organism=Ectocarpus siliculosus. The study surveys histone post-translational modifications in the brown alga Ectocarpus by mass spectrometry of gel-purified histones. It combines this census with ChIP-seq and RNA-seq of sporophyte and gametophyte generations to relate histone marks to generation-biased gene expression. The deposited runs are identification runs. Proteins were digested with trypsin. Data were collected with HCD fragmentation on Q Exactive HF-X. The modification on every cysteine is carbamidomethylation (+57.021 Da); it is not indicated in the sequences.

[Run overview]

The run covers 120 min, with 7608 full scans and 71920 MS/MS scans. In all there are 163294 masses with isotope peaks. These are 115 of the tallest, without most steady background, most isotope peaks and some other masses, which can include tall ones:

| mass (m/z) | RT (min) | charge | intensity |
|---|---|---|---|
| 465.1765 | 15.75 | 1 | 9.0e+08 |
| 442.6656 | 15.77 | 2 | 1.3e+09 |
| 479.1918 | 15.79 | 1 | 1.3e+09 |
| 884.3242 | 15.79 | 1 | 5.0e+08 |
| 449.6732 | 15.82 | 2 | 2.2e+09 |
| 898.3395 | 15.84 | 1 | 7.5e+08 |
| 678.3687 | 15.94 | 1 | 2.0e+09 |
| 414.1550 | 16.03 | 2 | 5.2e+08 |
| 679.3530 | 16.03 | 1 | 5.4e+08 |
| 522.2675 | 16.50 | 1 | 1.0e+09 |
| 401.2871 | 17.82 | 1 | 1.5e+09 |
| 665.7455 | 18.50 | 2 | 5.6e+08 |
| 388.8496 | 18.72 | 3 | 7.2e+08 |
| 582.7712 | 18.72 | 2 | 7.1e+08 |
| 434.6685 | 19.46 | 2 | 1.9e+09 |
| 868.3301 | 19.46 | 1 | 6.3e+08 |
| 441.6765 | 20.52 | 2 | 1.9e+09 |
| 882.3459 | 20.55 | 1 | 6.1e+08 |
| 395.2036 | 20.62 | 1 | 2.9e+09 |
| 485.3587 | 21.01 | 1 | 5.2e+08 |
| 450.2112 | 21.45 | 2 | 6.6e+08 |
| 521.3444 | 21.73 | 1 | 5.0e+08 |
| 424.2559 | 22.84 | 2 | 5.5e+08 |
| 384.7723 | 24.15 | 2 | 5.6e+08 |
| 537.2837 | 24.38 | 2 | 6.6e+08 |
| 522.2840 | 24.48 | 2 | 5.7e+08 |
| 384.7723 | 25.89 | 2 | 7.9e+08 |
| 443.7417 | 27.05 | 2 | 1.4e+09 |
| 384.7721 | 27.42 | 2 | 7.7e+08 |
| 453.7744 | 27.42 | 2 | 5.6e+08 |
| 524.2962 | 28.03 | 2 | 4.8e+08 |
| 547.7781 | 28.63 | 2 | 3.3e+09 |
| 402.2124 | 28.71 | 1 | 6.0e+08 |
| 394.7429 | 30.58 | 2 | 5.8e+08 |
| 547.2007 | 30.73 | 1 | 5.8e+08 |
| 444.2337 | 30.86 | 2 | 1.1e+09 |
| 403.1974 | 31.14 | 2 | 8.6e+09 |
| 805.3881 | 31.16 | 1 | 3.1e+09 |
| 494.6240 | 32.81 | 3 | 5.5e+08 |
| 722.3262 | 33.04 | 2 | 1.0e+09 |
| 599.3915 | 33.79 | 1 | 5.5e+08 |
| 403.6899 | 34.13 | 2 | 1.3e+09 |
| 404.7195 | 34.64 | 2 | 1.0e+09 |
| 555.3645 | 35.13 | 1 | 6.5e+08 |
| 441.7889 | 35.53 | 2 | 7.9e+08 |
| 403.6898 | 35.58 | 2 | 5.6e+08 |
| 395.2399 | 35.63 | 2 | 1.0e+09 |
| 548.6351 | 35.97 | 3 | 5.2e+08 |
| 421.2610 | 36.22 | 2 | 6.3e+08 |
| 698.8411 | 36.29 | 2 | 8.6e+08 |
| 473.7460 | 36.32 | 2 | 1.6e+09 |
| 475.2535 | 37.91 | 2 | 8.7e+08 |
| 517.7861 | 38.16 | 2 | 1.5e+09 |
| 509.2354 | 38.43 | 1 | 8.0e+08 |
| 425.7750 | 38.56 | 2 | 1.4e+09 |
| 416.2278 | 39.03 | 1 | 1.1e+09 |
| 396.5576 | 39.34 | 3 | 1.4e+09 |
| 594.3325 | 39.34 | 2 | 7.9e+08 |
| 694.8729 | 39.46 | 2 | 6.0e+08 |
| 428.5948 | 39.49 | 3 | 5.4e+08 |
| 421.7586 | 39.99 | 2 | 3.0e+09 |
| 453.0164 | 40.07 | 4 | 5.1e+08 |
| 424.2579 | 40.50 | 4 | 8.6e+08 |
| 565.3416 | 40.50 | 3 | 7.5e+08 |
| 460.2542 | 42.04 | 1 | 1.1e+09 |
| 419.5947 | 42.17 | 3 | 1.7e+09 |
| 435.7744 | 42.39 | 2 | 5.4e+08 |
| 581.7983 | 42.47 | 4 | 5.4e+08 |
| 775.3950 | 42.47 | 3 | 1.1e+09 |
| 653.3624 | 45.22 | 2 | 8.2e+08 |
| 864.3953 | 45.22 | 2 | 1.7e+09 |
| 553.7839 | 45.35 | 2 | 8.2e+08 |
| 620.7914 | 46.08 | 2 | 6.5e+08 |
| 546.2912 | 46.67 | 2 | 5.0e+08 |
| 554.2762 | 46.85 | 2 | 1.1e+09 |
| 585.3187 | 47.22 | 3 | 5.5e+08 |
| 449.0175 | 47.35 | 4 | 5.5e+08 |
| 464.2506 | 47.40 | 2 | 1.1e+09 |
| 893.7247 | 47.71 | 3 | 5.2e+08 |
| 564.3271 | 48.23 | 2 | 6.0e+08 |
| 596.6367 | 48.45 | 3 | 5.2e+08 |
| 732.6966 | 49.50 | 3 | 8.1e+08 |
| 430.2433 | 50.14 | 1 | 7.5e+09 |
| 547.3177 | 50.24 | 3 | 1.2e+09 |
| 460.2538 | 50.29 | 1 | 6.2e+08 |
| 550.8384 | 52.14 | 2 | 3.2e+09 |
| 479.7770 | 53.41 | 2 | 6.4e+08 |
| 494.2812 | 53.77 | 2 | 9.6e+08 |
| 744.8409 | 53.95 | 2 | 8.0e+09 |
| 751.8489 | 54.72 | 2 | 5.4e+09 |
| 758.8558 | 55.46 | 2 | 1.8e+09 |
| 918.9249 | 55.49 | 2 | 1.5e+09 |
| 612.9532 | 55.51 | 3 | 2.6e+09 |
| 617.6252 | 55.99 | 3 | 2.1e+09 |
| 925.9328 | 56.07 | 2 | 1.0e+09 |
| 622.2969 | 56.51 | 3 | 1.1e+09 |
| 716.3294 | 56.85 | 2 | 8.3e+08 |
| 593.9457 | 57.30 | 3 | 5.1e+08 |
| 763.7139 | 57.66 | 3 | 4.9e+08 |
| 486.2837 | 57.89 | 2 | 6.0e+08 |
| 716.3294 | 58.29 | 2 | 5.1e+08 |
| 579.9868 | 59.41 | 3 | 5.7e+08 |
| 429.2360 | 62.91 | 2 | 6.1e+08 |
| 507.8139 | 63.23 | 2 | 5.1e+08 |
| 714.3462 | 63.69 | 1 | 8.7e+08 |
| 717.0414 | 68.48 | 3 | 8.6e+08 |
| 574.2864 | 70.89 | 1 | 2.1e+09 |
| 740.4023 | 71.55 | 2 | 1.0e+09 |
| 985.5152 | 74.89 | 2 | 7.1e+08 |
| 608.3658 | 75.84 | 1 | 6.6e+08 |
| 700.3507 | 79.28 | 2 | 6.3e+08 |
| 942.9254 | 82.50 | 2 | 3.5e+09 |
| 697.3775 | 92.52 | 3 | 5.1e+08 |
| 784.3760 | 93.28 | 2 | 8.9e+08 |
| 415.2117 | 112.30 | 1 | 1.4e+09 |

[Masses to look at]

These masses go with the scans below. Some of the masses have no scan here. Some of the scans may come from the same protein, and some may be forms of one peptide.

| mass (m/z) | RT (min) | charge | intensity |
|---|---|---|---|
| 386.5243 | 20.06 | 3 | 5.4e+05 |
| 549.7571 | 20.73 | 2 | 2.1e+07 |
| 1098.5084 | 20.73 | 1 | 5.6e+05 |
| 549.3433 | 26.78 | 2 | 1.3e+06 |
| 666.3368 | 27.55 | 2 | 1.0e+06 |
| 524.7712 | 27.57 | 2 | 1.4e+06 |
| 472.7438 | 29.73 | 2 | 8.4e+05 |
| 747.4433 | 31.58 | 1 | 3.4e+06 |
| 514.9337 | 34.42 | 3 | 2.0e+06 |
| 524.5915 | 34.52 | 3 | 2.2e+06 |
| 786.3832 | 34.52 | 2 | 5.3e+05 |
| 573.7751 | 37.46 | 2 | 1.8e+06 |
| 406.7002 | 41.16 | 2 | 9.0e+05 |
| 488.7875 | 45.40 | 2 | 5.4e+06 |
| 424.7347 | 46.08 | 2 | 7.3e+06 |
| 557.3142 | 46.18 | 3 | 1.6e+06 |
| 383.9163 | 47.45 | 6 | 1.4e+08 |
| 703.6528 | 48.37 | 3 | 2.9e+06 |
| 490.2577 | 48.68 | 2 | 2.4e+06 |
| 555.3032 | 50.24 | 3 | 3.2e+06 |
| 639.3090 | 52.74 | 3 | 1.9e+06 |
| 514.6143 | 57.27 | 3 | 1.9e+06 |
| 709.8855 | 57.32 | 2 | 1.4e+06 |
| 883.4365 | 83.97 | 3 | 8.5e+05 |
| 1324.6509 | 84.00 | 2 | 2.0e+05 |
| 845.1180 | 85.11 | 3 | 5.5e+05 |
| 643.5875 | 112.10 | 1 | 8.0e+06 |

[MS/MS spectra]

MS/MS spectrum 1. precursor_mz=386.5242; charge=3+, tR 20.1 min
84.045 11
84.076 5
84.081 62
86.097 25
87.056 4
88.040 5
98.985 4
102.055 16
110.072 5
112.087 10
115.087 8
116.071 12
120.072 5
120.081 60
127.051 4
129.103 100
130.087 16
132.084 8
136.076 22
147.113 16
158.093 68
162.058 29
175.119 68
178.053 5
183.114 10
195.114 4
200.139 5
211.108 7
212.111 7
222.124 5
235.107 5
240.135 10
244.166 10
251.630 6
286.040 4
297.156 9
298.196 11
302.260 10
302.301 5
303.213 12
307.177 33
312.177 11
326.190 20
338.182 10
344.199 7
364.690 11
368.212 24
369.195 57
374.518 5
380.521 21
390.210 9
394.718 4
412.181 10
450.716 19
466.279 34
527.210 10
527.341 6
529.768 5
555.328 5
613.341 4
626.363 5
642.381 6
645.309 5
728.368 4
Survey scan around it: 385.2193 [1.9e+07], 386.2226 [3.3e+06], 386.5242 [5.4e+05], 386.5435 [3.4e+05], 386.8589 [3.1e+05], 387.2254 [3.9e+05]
Peak assignments: 147.113 y1 +K, 303.213 y2 +R, 466.279 y3 +Y, 613.341 y4 +F, 307.177 y4^2+, 728.368 y5 +D, 364.690 y5^2+, 450.716 y7^2+ +GD, 129.103 y1-H2O, 130.087 y1-NH3, 240.135 b2-H2O, 297.156 b3-H2O, 412.181 b4-H2O, 527.210 b5-H2O, 102.055 a1, 380.521 parent-H2O^3+, 84.045 Imm-E-H2O, 84.081 Imm-K-NH3, 88.040 Imm-D, 112.087 Imm-R-NH3, 120.081 Imm-F, 136.076 Imm-Y
Leading candidate: EKGDDFYRK
ID confidence: 0.99

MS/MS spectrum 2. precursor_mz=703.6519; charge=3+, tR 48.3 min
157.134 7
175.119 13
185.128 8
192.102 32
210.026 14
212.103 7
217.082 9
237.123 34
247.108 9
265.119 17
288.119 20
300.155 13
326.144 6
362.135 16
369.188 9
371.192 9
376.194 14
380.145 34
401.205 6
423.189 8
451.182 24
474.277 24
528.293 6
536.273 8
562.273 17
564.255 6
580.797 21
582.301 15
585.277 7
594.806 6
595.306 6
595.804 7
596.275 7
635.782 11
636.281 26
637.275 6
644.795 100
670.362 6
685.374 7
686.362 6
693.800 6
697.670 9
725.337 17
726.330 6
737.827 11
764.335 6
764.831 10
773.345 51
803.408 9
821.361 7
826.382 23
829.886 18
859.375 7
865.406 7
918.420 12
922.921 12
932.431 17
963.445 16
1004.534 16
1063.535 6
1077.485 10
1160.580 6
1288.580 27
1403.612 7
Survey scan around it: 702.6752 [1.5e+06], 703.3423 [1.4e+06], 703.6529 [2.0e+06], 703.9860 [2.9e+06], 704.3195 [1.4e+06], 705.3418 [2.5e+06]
Peak assignments: 175.119 y1 +R, 376.194 y3 +SN, 562.273 y4 +W, 725.337 y5 +Y, 826.382 y6 +T, 963.445 y7 +H, 1077.485 y8 +N, 1288.580 y10 +PN, 644.795 y10^2+, 1403.612 y11 +D, 737.827 y12^2+ +A, 773.345 y13^2+ +A, 829.886 y14^2+ +I, 865.406 y15^2+ +A, 922.921 y16^2+ +D, 265.119 b2 +YT, 380.145 b3 +D, 451.182 b4 +A, 821.361 b8, 918.420 b9 +P, 636.281 y10-NH3^2+, 693.800 y11-NH3^2+, 764.335 y13-H2O^2+, 764.831 y13-NH3^2+, 247.108 b2-H2O, 362.135 b3-H2O, 237.123 a2, 423.189 a4, 157.134 int(AI-CO), 185.128 int(AI), 212.103 int(PN), 217.082 int(TD), 288.119 int(TDA), 300.155 int(DAI), 326.144 int(PNN), 371.192 int(DAIA), 401.205 int(TDAI), 564.255 int(PNNHT)
Leading candidate: YTDAIAADPNNHTYWSNR
ID confidence: 0.99

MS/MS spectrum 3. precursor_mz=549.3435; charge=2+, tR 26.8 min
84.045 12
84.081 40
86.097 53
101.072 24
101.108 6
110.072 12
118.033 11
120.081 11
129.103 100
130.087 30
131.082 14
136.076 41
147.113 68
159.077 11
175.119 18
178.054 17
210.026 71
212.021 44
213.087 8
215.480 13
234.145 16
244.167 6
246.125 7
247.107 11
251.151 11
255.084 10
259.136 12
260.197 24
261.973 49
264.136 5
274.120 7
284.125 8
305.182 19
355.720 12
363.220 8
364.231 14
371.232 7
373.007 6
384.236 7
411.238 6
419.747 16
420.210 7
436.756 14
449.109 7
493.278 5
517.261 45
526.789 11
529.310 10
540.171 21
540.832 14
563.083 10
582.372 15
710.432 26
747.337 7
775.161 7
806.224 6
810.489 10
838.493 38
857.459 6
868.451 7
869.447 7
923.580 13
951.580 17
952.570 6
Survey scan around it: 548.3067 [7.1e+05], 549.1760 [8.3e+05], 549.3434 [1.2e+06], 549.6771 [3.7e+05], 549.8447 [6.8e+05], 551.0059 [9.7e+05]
Peak assignments: 147.113 y1 +K, 260.197 y2 +L, 384.236 b3 +LNR, 582.372 b5 +VV, 710.432 b6 +Q, 355.720 b6^2+, 838.493 b7 +Q, 419.747 b7^2+, 951.580 b8 +L, 129.103 y1-H2O, 130.087 y1-NH3, 371.232 y3-NH3, 411.238 b7-NH3^2+, 923.580 a8, 540.832 parent-NH3^2+, 84.045 Imm-Q-NH3, 84.081 Imm-K-NH3, 86.097 Imm-L/I, 101.072 Imm-Q, 101.108 Imm-K
Leading candidate: LNRVVQQLK
ID confidence: 0.99

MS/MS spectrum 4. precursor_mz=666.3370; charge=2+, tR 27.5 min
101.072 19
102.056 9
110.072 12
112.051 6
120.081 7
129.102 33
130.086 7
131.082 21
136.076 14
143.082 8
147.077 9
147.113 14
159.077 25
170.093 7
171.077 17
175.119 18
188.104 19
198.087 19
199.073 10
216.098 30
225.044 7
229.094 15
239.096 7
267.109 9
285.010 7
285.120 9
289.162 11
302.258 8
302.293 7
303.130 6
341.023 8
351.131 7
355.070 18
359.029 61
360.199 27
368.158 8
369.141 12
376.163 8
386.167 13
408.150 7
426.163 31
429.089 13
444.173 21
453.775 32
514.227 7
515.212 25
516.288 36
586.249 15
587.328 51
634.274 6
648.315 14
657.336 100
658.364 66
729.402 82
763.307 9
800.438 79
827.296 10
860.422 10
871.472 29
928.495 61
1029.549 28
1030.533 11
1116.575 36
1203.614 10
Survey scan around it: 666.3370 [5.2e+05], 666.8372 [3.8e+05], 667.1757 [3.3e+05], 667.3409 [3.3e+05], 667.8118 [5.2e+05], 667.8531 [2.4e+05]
Peak assignments: 175.119 y1 +R, 289.162 y3 +GG, 360.199 y4 +A, 516.288 y6 +GV, 587.328 y7 +A, 658.364 y8 +A, 729.402 y9 +A, 800.438 y10 +A, 871.472 y11 +A, 928.495 y12 +G, 1029.549 y13 +T, 1116.575 y14 +S, 1203.614 y15 +S, 216.098 b2 +QS, 303.130 b3 +S, 198.087 b2-H2O, 199.073 b2-NH3, 285.120 b3-H2O, 386.167 b4-H2O, 444.173 b5-NH3, 514.227 b6-H2O, 515.212 b6-NH3, 586.249 b7-NH3, 101.072 a1, 188.104 a2, 657.336 parent-H2O^2+, 131.082 int(TG-CO), 143.082 int(AA), 159.077 int(TG)
Leading candidate: QSSTGAAAAAGVAGGR
ID confidence: 0.99

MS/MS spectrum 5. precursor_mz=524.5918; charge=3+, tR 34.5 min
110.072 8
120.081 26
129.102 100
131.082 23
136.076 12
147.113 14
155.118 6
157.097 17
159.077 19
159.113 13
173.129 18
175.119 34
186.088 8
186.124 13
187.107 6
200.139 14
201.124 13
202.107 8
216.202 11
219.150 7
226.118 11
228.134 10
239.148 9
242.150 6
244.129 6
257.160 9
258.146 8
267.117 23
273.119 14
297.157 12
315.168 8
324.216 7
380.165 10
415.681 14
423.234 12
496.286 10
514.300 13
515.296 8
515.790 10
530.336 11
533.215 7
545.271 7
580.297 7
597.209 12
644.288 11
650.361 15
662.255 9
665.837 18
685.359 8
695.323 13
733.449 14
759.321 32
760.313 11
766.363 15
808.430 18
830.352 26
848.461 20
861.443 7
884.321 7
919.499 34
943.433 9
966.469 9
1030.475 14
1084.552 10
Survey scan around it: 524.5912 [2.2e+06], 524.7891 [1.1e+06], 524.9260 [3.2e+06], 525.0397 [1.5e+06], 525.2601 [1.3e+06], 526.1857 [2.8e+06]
Peak assignments: 175.119 y1 +R, 644.288 y5, 759.321 y6 +N[+0.9840], 380.165 y6^2+, 830.352 y7 +A, 415.681 y7^2+, 943.433 y8 +L, 1030.475 y9 +S, 157.097 b2 +VG, 244.129 b3 +S, 315.168 b4 +A, 580.297 y5-CH4SO, 695.323 y6-CH4SO, 766.363 y7-CH4SO, 966.469 y9-CH4SO, 226.118 b3-H2O, 297.157 b4-H2O, 129.102 a2, 273.119 int(SAN), 110.072 Imm-H
Leading candidate: VGSANLSLAN[+0.9840]GM[+15.9949]QHR
ID confidence: 0.95

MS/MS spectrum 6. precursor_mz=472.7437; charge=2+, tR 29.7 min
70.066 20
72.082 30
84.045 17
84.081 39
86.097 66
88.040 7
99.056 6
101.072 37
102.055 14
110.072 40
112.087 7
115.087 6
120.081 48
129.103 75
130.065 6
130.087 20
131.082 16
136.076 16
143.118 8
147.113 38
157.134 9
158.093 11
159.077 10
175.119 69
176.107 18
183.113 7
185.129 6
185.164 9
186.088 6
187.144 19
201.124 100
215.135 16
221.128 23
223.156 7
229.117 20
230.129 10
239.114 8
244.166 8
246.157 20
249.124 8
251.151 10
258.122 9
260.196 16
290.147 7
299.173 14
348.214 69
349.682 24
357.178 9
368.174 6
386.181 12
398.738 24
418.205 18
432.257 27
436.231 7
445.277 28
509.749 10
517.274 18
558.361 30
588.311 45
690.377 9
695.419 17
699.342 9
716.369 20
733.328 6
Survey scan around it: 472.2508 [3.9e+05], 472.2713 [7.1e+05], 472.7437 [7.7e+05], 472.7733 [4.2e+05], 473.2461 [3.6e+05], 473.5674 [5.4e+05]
Peak assignments: 175.119 y1 +R, 290.147 y2 +D, 418.205 y3 +Q, 517.274 y4 +V, 588.311 y5 +A, 716.369 y6 +Q, 229.117 b2 +DL, 357.178 b3 +Q, 158.093 y1-NH3, 699.342 y6-NH3, 349.682 y6-H2O^2+, 88.040 a1, 201.124 a2, 299.173 int(QAV), 72.082 Imm-V, 84.045 Imm-Q-NH3, 86.097 Imm-L/I, 101.072 Imm-Q, 112.087 Imm-R-NH3
Leading candidate: DLQAVQDR
ID confidence: 0.99
Looks chimeric with: FTHIGQIK, 2+, precursor 472.27. Ions: 147.113 y1, 249.124 b2, 260.196 y2, 386.181 b3, 445.277 y4, 558.361 y5, 695.419 y6

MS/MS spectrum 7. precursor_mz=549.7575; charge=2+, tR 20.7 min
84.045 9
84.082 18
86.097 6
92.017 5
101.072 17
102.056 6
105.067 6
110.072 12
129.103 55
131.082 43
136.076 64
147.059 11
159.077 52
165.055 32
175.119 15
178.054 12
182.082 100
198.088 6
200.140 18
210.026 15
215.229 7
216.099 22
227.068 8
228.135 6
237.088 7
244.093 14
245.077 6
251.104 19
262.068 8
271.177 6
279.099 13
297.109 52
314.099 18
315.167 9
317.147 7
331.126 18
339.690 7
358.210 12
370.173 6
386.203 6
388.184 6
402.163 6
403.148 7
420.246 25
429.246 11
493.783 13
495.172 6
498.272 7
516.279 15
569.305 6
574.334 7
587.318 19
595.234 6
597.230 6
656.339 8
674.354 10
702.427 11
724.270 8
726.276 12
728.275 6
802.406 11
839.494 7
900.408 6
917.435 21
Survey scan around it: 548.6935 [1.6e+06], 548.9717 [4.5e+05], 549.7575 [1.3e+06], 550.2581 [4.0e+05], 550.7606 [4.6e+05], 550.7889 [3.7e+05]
Peak assignments: 182.082 y1 +Y, 297.109 y2 +D, 200.140 b2 +AK, 271.177 b3 +A, 358.210 b4 +S, 429.246 b5 +A, 516.279 b6 +S, 587.318 b7 +A, 674.354 b8 +S, 802.406 b9 +Q, 917.435 b10 +D, 279.099 y2-H2O, 495.172 y4-NH3, 498.272 b6-H2O, 569.305 b7-H2O, 656.339 b8-H2O, 900.408 b10-NH3, 317.147 int(ASAS), 331.126 int(SQD), 402.163 int(ASQD), 84.045 Imm-Q-NH3, 84.082 Imm-K-NH3, 101.072 Imm-Q, 136.076 Imm-Y
Leading candidate: AKASASASQDY
ID confidence: 0.99

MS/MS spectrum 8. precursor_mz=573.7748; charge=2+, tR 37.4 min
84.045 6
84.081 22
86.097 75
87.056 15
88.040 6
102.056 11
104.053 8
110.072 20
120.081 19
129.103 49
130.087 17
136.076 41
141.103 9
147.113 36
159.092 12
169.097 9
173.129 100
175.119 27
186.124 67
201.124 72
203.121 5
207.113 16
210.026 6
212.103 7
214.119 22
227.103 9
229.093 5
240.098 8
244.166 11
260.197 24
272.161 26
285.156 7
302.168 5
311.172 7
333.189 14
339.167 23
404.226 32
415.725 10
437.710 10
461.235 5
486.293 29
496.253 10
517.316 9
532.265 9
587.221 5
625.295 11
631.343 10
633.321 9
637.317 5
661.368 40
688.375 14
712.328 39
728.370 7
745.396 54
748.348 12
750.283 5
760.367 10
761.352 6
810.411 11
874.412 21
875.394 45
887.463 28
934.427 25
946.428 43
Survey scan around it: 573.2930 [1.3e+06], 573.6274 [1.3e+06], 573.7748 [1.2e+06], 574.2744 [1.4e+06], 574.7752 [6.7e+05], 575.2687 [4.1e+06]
Peak assignments: 175.119 y1 +R, 496.253 y4 +TYG, 625.295 y5 +E, 712.328 y6 +S, 875.394 y7 +Y, 946.428 y8 +A, 201.124 b2 +SL, 272.161 b3 +A, 173.129 a2, 244.166 a3, 84.045 Imm-E-H2O, 86.097 Imm-L/I, 102.056 Imm-E, 136.076 Imm-Y
Leading candidate: SLAYSETYGR
ID confidence: 0.98

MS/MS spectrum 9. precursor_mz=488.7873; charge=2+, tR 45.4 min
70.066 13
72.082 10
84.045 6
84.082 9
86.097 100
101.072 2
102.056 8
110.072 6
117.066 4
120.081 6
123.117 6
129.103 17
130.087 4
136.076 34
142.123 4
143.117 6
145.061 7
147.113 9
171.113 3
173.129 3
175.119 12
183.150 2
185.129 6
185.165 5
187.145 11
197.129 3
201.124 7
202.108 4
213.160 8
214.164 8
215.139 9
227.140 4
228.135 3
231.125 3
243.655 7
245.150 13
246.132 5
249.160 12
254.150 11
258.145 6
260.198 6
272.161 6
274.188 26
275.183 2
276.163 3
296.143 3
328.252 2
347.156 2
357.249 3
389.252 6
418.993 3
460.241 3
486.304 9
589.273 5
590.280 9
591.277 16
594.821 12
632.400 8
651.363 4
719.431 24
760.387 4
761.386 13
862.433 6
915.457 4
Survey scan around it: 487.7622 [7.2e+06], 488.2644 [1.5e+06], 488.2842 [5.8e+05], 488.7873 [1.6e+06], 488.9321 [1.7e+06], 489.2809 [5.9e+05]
Peak assignments: 147.113 y1 +K, 260.198 y2 +L, 632.400 y6, 719.431 y7 +S, 145.061 b2 +SG, 258.145 b3 +L, 129.103 y1-H2O, 130.087 y1-NH3, 117.066 a2, 347.156 int(SSTA), 84.082 Imm-K-NH3, 86.097 Imm-L/I
Leading candidate: SGLSSTALLK
ID confidence: 0.99

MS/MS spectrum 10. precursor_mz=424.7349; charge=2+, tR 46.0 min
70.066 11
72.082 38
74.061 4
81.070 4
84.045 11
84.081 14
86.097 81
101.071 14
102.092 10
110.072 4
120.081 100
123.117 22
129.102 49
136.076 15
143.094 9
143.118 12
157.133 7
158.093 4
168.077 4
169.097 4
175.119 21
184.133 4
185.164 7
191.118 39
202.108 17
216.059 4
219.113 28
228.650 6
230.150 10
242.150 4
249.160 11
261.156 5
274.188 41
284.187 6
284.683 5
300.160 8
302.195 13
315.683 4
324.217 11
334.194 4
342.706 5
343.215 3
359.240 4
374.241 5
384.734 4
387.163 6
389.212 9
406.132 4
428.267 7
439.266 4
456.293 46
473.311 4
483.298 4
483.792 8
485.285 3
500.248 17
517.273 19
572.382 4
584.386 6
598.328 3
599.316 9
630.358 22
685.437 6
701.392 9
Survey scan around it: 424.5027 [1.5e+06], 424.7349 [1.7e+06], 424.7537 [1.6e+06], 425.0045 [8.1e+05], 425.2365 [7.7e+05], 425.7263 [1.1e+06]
Peak assignments: 175.119 y1 +R, 274.188 y2 +V, 389.212 y3 +D, 517.273 y4 +Q, 630.358 y5 +L, 315.683 y5^2+, 701.392 y6 +A, 219.113 b2 +FA, 158.093 y1-NH3, 500.248 y4-NH3, 191.118 a2, 242.150 int(LQ), 72.082 Imm-V, 84.045 Imm-Q-NH3, 86.097 Imm-L/I, 101.071 Imm-Q, 120.081 Imm-F
Leading candidate: FALQDVR
ID confidence: 0.99

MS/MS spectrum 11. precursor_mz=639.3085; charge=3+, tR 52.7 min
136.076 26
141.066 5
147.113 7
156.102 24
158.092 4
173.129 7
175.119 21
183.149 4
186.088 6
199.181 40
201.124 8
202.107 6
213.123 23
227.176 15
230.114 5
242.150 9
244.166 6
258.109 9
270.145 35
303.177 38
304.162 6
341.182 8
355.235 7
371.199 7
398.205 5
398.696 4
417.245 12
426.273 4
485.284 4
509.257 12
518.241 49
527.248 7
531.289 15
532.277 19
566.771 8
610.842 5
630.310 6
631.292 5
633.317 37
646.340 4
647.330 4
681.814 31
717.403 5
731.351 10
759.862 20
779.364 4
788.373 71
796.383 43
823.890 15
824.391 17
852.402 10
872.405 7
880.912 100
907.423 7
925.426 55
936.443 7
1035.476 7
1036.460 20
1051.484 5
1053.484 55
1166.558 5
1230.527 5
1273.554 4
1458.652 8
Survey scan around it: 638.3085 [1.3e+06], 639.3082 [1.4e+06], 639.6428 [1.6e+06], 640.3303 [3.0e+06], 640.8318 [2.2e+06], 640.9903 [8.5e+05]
Peak assignments: no assignments
Leading candidate: no reliable match

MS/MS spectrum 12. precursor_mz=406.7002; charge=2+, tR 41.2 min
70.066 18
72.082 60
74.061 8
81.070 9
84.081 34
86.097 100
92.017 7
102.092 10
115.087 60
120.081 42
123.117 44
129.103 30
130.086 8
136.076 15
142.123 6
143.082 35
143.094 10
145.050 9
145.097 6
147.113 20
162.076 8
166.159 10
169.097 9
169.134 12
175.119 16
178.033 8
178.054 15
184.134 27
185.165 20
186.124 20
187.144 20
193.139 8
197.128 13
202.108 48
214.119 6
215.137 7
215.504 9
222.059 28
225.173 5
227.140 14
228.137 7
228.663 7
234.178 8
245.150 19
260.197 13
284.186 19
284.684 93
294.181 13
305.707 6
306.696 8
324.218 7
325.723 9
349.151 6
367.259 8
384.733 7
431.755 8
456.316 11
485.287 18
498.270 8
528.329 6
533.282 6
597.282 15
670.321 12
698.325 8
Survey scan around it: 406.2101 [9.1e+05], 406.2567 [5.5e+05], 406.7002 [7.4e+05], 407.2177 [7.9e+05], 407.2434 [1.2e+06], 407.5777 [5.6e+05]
Peak assignments: 147.113 y1 +K, 294.181 y2 +F, 498.270 y4 +GF, 670.321 y6 +GN[+0.9840], 143.082 b2 +AA, 129.103 y1-H2O, 130.086 y1-NH3, 115.087 a2, 84.081 Imm-K-NH3, 120.081 Imm-F
Leading candidate: AAGN[+0.9840]GFFK
ID confidence: 0.65

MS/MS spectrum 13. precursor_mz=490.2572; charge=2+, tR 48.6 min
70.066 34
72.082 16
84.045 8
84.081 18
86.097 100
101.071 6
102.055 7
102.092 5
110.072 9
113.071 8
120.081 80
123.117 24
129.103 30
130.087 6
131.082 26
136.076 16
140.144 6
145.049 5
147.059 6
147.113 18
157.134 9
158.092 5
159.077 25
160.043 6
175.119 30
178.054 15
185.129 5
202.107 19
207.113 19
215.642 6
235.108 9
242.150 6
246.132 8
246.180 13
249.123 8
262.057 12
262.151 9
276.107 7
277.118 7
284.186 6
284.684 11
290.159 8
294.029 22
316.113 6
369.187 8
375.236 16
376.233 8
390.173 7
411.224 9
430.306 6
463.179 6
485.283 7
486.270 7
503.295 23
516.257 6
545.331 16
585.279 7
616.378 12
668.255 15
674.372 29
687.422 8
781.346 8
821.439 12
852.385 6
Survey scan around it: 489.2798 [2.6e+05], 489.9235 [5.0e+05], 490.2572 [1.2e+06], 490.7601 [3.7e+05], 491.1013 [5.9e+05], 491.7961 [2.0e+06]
Peak assignments: 147.113 y1 +K, 246.180 y2 +V, 430.306 y4 +AI, 545.331 y5 +D, 674.372 y6 +E, 821.439 y7 +F, 411.224 y7^2+, 159.077 b2 +AS, 129.103 y1-H2O, 130.087 y1-NH3, 131.082 a2, 316.113 int(EDA), 72.082 Imm-V, 84.045 Imm-E-H2O, 84.081 Imm-K-NH3, 86.097 Imm-L/I, 102.055 Imm-E, 120.081 Imm-F
Leading candidate: ASFEDAIVK
ID confidence: 0.99
Looks chimeric with: GTDHDAALALQLSR, 3+, precursor 489.92. Ions: 175.119 y1, 262.151 y2, 375.236 y3, 503.295 y4, 616.378 y5, 781.346 b8, 852.385 b9

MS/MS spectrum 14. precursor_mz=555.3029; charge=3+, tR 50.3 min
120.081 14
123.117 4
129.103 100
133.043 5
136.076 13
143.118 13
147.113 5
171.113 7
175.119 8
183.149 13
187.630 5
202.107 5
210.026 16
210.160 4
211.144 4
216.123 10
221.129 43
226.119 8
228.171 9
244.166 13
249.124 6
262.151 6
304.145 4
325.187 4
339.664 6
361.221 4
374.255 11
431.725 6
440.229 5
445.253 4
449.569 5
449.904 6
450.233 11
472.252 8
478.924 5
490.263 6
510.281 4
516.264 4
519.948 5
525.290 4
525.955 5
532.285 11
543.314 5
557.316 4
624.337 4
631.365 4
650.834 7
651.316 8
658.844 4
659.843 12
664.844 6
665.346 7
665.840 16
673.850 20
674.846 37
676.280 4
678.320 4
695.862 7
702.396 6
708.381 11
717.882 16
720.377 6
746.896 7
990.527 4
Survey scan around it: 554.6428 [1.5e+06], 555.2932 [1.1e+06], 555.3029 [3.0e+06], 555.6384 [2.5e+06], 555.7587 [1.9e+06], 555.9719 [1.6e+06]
Peak assignments: 175.119 y1 +R, 445.253 y5, 532.285 y6 +S, 702.396 y8 +AV, 746.896 y16^2+, 171.113 b2 +VA, 325.187 b4 +PG, 472.252 b10-H2O^2+, 143.118 a2
Leading candidate: VAPGSLDHALAVSAAAGR at M+1
ID confidence: 0.75

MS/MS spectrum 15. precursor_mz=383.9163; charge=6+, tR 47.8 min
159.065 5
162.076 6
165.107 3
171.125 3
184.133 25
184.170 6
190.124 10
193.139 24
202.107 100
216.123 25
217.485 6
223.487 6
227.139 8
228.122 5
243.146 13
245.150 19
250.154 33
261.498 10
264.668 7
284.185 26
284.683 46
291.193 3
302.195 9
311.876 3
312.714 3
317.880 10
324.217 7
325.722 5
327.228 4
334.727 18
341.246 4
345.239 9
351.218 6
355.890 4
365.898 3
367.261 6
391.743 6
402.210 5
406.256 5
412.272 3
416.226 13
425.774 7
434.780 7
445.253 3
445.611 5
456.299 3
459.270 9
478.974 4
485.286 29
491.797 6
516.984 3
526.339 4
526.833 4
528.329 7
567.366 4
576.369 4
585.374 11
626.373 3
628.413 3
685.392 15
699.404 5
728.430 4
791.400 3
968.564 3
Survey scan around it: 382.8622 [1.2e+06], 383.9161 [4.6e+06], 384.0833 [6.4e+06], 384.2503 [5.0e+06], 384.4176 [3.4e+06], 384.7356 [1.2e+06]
Peak assignments: no assignments
Leading candidate: no peptide assigned

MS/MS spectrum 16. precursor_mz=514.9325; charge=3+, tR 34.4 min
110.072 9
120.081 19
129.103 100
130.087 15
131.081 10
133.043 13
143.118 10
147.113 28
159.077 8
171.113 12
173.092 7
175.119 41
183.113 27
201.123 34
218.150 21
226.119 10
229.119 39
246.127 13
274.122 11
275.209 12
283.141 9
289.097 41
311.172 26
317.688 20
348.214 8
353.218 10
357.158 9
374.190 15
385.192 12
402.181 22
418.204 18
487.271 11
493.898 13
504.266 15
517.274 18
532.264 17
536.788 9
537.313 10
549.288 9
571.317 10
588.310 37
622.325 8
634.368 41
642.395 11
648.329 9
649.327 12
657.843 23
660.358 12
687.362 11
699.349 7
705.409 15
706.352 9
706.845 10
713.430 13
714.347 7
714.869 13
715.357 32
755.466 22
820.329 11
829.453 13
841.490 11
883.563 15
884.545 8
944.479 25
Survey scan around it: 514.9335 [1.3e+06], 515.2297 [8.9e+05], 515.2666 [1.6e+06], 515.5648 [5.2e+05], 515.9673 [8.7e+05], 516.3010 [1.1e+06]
Compared with scan 6, this peptide measures about 598.30 Da heavier. Recurring here: that scan's y1, y3, y4 and y5.
Peak assignments: 175.119 y1 +R, 418.204 y3 +QD, 517.274 y4 +V, 588.310 y5 +A, 829.453 y7 +LQ, 944.479 y8 +D, 536.788 y9^2+ +K, 622.325 y11^2+ +GN, 657.843 y12^2+ +A, 715.357 y13^2+ +D, 229.119 b2 +LD, 714.347 b7, 699.349 y6-NH3, 649.327 y12-NH3^2+, 706.352 y13-H2O^2+, 706.845 y13-NH3^2+, 201.123 a2
Leading candidate: LDAGNKDLQAVQDR
ID confidence: 0.99

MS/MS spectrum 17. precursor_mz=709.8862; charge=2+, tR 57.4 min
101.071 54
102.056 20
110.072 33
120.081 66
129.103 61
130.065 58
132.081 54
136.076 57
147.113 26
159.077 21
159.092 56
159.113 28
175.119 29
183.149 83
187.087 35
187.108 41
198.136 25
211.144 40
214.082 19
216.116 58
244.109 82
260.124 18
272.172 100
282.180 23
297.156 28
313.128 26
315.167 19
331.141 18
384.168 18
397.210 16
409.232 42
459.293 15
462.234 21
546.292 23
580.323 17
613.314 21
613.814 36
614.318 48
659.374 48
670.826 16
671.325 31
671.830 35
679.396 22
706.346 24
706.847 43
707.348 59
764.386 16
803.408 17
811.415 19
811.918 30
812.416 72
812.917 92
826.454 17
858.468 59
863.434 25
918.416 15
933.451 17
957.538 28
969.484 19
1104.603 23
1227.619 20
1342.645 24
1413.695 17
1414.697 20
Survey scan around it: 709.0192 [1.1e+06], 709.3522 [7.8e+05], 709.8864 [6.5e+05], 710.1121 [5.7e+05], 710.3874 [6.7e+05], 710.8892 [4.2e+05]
Peak assignments: 147.113 y1 +K, 459.293 y4 +AQL, 659.374 y6 +AE, 858.468 y8 +AQ, 957.538 y9 +V, 1104.603 y10 +F, 187.108 b2 +VS, 315.167 b3 +Q, 462.234 b4 +F, 129.103 y1-H2O, 297.156 b3-H2O, 159.113 a2, 101.071 Imm-Q, 102.056 Imm-E, 120.081 Imm-F
Leading candidate: VSQFVAQAEAQLK
ID confidence: 0.99

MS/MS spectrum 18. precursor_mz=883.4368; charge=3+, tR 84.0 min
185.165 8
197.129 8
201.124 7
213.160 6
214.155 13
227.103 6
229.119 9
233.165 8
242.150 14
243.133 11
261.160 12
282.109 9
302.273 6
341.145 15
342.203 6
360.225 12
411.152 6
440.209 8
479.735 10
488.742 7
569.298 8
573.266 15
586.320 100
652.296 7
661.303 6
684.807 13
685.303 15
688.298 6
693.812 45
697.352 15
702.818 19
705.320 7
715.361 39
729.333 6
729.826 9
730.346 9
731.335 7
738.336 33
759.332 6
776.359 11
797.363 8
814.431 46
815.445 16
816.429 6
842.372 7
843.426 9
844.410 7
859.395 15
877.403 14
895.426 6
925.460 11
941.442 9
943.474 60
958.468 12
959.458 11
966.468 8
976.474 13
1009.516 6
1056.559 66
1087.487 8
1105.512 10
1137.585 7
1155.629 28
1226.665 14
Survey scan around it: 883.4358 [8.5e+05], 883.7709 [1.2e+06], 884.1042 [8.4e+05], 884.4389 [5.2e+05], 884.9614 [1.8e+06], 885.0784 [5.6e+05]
Peak assignments: 360.225 y3 +NVK, 586.320 y5 +PE, 715.361 y6 +E, 814.431 y7 +V, 943.474 y8 +E, 1056.559 y9 +L, 1155.629 y10 +V, 1226.665 y11 +A, 242.150 b2 +QL, 705.320 b6, 776.359 b7 +A, 877.403 b8 +T, 976.474 b9 +V, 1105.512 b10 +E, 569.298 y5-NH3, 697.352 y6-H2O, 925.460 y8-H2O, 573.266 b5-NH3, 688.298 b6-NH3, 759.332 b7-NH3, 859.395 b8-H2O, 958.468 b9-H2O, 959.458 b9-NH3, 214.155 a2, 185.165 int(VL-CO), 201.124 int(LS), 213.160 int(VL), 227.103 int(EP), 229.119 int(VE), 243.133 int(LE), 341.145 int(PEN), 342.203 int(VLE)
Leading candidate: QLSNFDATVEDTTAVLEVEPENVK
ID confidence: 0.99

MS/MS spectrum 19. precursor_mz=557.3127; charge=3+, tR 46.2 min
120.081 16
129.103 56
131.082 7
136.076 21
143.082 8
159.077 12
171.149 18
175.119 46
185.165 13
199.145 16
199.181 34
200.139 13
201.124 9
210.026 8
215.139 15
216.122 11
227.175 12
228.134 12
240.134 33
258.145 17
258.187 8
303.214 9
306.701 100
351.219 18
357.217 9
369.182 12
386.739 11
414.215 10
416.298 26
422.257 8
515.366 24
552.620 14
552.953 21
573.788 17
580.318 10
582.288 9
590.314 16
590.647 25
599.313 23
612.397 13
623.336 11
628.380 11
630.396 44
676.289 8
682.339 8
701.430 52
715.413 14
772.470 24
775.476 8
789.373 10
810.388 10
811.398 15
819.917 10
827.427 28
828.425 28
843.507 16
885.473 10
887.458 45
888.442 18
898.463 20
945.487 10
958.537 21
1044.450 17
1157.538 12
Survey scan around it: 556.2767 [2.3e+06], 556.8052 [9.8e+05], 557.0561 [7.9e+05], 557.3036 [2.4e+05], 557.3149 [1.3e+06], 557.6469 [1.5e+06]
Peak assignments: 175.119 y1 +R, 303.214 y2 +K, 416.298 y3 +I, 515.366 y4 +V, 258.187 y4^2+, 630.396 y5 +D, 701.430 y6 +A, 351.219 y6^2+, 772.470 y7 +A, 386.739 y7^2+, 843.507 y8 +A, 422.257 y8^2+, 958.537 y9 +D, 599.313 b5, 827.427 b7 +LD, 414.215 b7^2+, 898.463 b8 +A, 200.139 y3-NH3^2+, 582.288 b5-NH3, 143.082 int(AA), 228.134 int(NL), 828.425 b7 isotope
Leading candidate: KNLNELDAAADVIKR
ID confidence: 0.99

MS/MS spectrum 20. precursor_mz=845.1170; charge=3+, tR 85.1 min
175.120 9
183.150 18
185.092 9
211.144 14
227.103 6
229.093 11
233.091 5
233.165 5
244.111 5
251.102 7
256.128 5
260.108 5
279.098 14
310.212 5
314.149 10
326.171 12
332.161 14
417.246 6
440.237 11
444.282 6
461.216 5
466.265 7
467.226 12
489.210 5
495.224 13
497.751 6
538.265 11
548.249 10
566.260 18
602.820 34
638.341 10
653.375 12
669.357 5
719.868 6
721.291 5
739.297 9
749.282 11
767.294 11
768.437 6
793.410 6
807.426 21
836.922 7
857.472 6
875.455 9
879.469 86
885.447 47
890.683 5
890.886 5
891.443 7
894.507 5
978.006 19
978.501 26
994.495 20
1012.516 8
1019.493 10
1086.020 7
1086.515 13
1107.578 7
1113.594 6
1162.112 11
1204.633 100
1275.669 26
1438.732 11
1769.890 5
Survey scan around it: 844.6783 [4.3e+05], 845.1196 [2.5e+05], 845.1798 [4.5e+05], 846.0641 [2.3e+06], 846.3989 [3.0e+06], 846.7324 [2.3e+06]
Peak assignments: 175.120 y1 +R, 875.455 y9, 1012.516 y10 +H, 978.006 y20^2+, 1113.594 y23^2+ +SAL, 1162.112 y24^2+ +P, 807.426 y25^3+ +P, 211.144 b2 +IP, 466.265 b5 +PSA, 994.495 y10-H2O, 497.751 y10-H2O^2+, 1107.578 y11-H2O, 183.150 a2, 978.501 y20^2+ isotope
Leading candidate: IPPSALPSGFLEAAGLHGSASDILGR
ID confidence: 0.85

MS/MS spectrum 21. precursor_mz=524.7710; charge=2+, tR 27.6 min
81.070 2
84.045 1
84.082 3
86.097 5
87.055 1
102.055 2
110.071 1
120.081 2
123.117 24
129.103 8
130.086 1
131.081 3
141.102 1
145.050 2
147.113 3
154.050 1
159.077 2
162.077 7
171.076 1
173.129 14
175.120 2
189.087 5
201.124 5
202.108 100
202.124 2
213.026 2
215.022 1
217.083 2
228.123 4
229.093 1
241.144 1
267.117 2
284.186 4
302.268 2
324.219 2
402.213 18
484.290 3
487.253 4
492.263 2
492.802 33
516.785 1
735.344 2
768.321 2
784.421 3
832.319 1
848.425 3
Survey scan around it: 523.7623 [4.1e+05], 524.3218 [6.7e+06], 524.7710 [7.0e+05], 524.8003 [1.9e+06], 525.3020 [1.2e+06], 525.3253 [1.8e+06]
Peak assignments: 147.113 y1 +K, 487.253 y4 +PQD, 735.344 y6 +TM[+15.9949], 848.425 y7 +L, 201.124 b2 +TV, 129.103 y1-H2O, 130.086 y1-NH3, 784.421 y7-CH4SO, 173.129 a2, 84.045 Imm-Q-NH3, 84.082 Imm-K-NH3, 86.097 Imm-L/I
Leading candidate: TVLTM[+15.9949]PQDK
ID confidence: 0.90

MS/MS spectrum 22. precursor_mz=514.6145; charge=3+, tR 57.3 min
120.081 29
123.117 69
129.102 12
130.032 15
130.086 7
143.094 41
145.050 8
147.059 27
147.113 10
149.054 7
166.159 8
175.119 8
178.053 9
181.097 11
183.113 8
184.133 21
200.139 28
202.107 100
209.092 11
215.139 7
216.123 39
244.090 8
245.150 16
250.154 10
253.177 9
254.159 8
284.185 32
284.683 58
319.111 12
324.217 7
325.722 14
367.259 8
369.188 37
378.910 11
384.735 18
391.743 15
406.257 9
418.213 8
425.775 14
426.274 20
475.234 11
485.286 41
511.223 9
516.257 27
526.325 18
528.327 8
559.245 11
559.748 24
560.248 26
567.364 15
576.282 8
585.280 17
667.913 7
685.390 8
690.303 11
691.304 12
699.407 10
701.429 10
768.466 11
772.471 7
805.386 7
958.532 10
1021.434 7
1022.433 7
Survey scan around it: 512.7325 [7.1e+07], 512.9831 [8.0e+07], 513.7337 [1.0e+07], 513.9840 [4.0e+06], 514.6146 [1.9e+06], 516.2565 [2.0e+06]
Relative to scan 19, the neutral mass is about 128.09 Da lighter. Shared peaks include scan 19's y1, y6, y7 and y9.
Peak assignments: 175.119 y1 +R, 701.429 y6, 772.471 y7 +A, 958.532 y9 +DA, 200.139 a2
Leading candidate: NLNELDAAADVIKR
ID confidence: 0.90

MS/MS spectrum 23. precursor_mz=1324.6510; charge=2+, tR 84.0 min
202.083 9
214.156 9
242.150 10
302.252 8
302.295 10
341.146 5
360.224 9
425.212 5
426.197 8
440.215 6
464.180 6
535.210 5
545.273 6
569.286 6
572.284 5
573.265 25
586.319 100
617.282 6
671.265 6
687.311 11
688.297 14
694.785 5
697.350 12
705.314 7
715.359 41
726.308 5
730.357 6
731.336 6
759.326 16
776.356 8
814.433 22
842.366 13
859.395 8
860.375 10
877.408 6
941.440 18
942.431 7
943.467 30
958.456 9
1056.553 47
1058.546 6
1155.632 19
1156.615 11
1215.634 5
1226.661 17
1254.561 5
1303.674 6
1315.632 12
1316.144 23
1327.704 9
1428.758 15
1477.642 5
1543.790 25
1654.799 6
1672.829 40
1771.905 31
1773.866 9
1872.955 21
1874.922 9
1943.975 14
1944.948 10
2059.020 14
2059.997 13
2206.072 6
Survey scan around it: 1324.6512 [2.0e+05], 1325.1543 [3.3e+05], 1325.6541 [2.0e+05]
Same neutral mass as scan 18, in a different charge state and at about the same time. Recurring here: that scan's y3, y5, y6, y7, y8, y9, y10 and y11.
Peak assignments: 360.224 y3 +NVK, 586.319 y5 +PE, 715.359 y6 +E, 814.433 y7 +V, 943.467 y8 +E, 1056.553 y9 +L, 1155.632 y10 +V, 1226.661 y11 +A, 1327.704 y12 +T, 1428.758 y13 +T, 1543.790 y14 +D, 1672.829 y15 +E, 1771.905 y16 +V, 1872.955 y17 +T, 1943.975 y18 +A, 2059.020 y19 +D, 2206.072 y20 +F, 242.150 b2 +QL, 705.314 b6, 776.356 b7 +A, 877.408 b8 +T, 569.286 y5-NH3, 697.350 y6-H2O, 1654.799 y15-H2O, 425.212 b4-H2O, 426.197 b4-NH3, 572.284 b5-H2O, 573.265 b5-NH3, 687.311 b6-H2O, 688.297 b6-NH3, 759.326 b7-NH3, 859.395 b8-H2O, 860.375 b8-NH3, 958.456 b9-H2O, 214.156 a2, 1315.632 parent-H2O^2+, 1316.144 parent-NH3^2+, 202.083 int(SN), 341.146 int(PEN), 440.215 int(PENV), 464.180 int(SNFD)
Leading candidate: QLSNFDATVEDTTAVLEVEPENVK
ID confidence: 0.99

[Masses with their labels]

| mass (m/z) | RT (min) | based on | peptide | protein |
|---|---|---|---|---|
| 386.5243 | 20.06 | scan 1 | EKGDDFYRK | Uncharacterized protein (D7FPF1) |
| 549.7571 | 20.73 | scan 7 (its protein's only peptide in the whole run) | AKASASASQDY | Histone H2A (D7FVQ5) (rests on one peptide) |
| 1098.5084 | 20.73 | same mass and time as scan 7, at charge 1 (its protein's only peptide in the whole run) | AKASASASQDY | Histone H2A (D7FVQ5) (rests on one peptide) |
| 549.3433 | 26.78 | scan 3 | LNRVVQQLK | Uncharacterized protein (D7FPF1) |
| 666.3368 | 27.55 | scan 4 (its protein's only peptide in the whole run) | QSSTGAAAAAGVAGGR | RING-type domain-containing protein (D8LDS6) (rests on one peptide) |
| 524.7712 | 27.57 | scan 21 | TVLTM[+15.9949]PQDK | Uncharacterized protein (D7FPF1) |
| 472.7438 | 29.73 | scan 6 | DLQAVQDR | Uncharacterized protein (D7FPF1) |
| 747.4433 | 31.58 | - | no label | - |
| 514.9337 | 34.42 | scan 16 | LDAGNKDLQAVQDR | Uncharacterized protein (D7FPF1) |
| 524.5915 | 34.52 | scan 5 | VGSANLSLAN[+0.9840]GM[+15.9949]QHR | Uncharacterized protein (D7FPF1) |
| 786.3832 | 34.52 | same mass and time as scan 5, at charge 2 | VGSANLSLAN[+0.9840]GM[+15.9949]QHR | Uncharacterized protein (D7FPF1) |
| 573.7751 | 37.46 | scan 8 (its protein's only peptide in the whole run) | SLAYSETYGR | VHS domain-containing protein (D7G5B8) (rests on one peptide) |
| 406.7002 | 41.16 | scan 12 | AAGN[+0.9840]GFFK (uncertain) | Uncharacterized protein (D7FPF1), if the peptide is right |
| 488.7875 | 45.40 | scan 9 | SGLSSTALLK | Uncharacterized protein (D7FPF1) |
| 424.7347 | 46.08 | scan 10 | FALQDVR | Uncharacterized protein (D7FPF1) |
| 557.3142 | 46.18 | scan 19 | KNLNELDAAADVIKR | Uncharacterized protein (D7FPF1) |
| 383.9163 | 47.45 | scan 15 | no label | - |
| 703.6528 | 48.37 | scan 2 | YTDAIAADPNNHTYWSNR | Uncharacterized protein (D7FPF1) |
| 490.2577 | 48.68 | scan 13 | ASFEDAIVK | Uncharacterized protein (D7FPF1) |
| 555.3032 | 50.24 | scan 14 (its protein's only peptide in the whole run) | VAPGSLDHALAVSAAAGR at M+1 (uncertain) | RING-type domain-containing protein (D8LDS6), if the peptide is right (rests on one peptide) |
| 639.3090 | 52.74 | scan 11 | no label | - |
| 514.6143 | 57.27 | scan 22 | NLNELDAAADVIKR | Uncharacterized protein (D7FPF1) |
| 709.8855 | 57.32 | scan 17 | VSQFVAQAEAQLK | Uncharacterized protein (D7FPF1) |
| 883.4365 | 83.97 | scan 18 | QLSNFDATVEDTTAVLEVEPENVK | Uncharacterized protein (D7FPF1) |
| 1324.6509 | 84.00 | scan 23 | QLSNFDATVEDTTAVLEVEPENVK | Uncharacterized protein (D7FPF1) |
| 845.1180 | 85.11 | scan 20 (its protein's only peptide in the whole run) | IPPSALPSGFLEAAGLHGSASDILGR | HECT E3 ubiquitin ligase (D7FVC4) (rests on one peptide) |
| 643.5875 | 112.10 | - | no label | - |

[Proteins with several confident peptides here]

- Scans 1, 2, 3, 5, 6, 9, 10, 13, 16, 17, 18, 19, 21, 22 and 23: 14 peptides of Uncharacterized protein (Esi_0189_0025, D7FPF1). These scans cover residues 29-46, 85-99, 126-138, 155-168, 182-209, 238-261 and 270-309 of its 312 residues. Scan 12 may belong here too.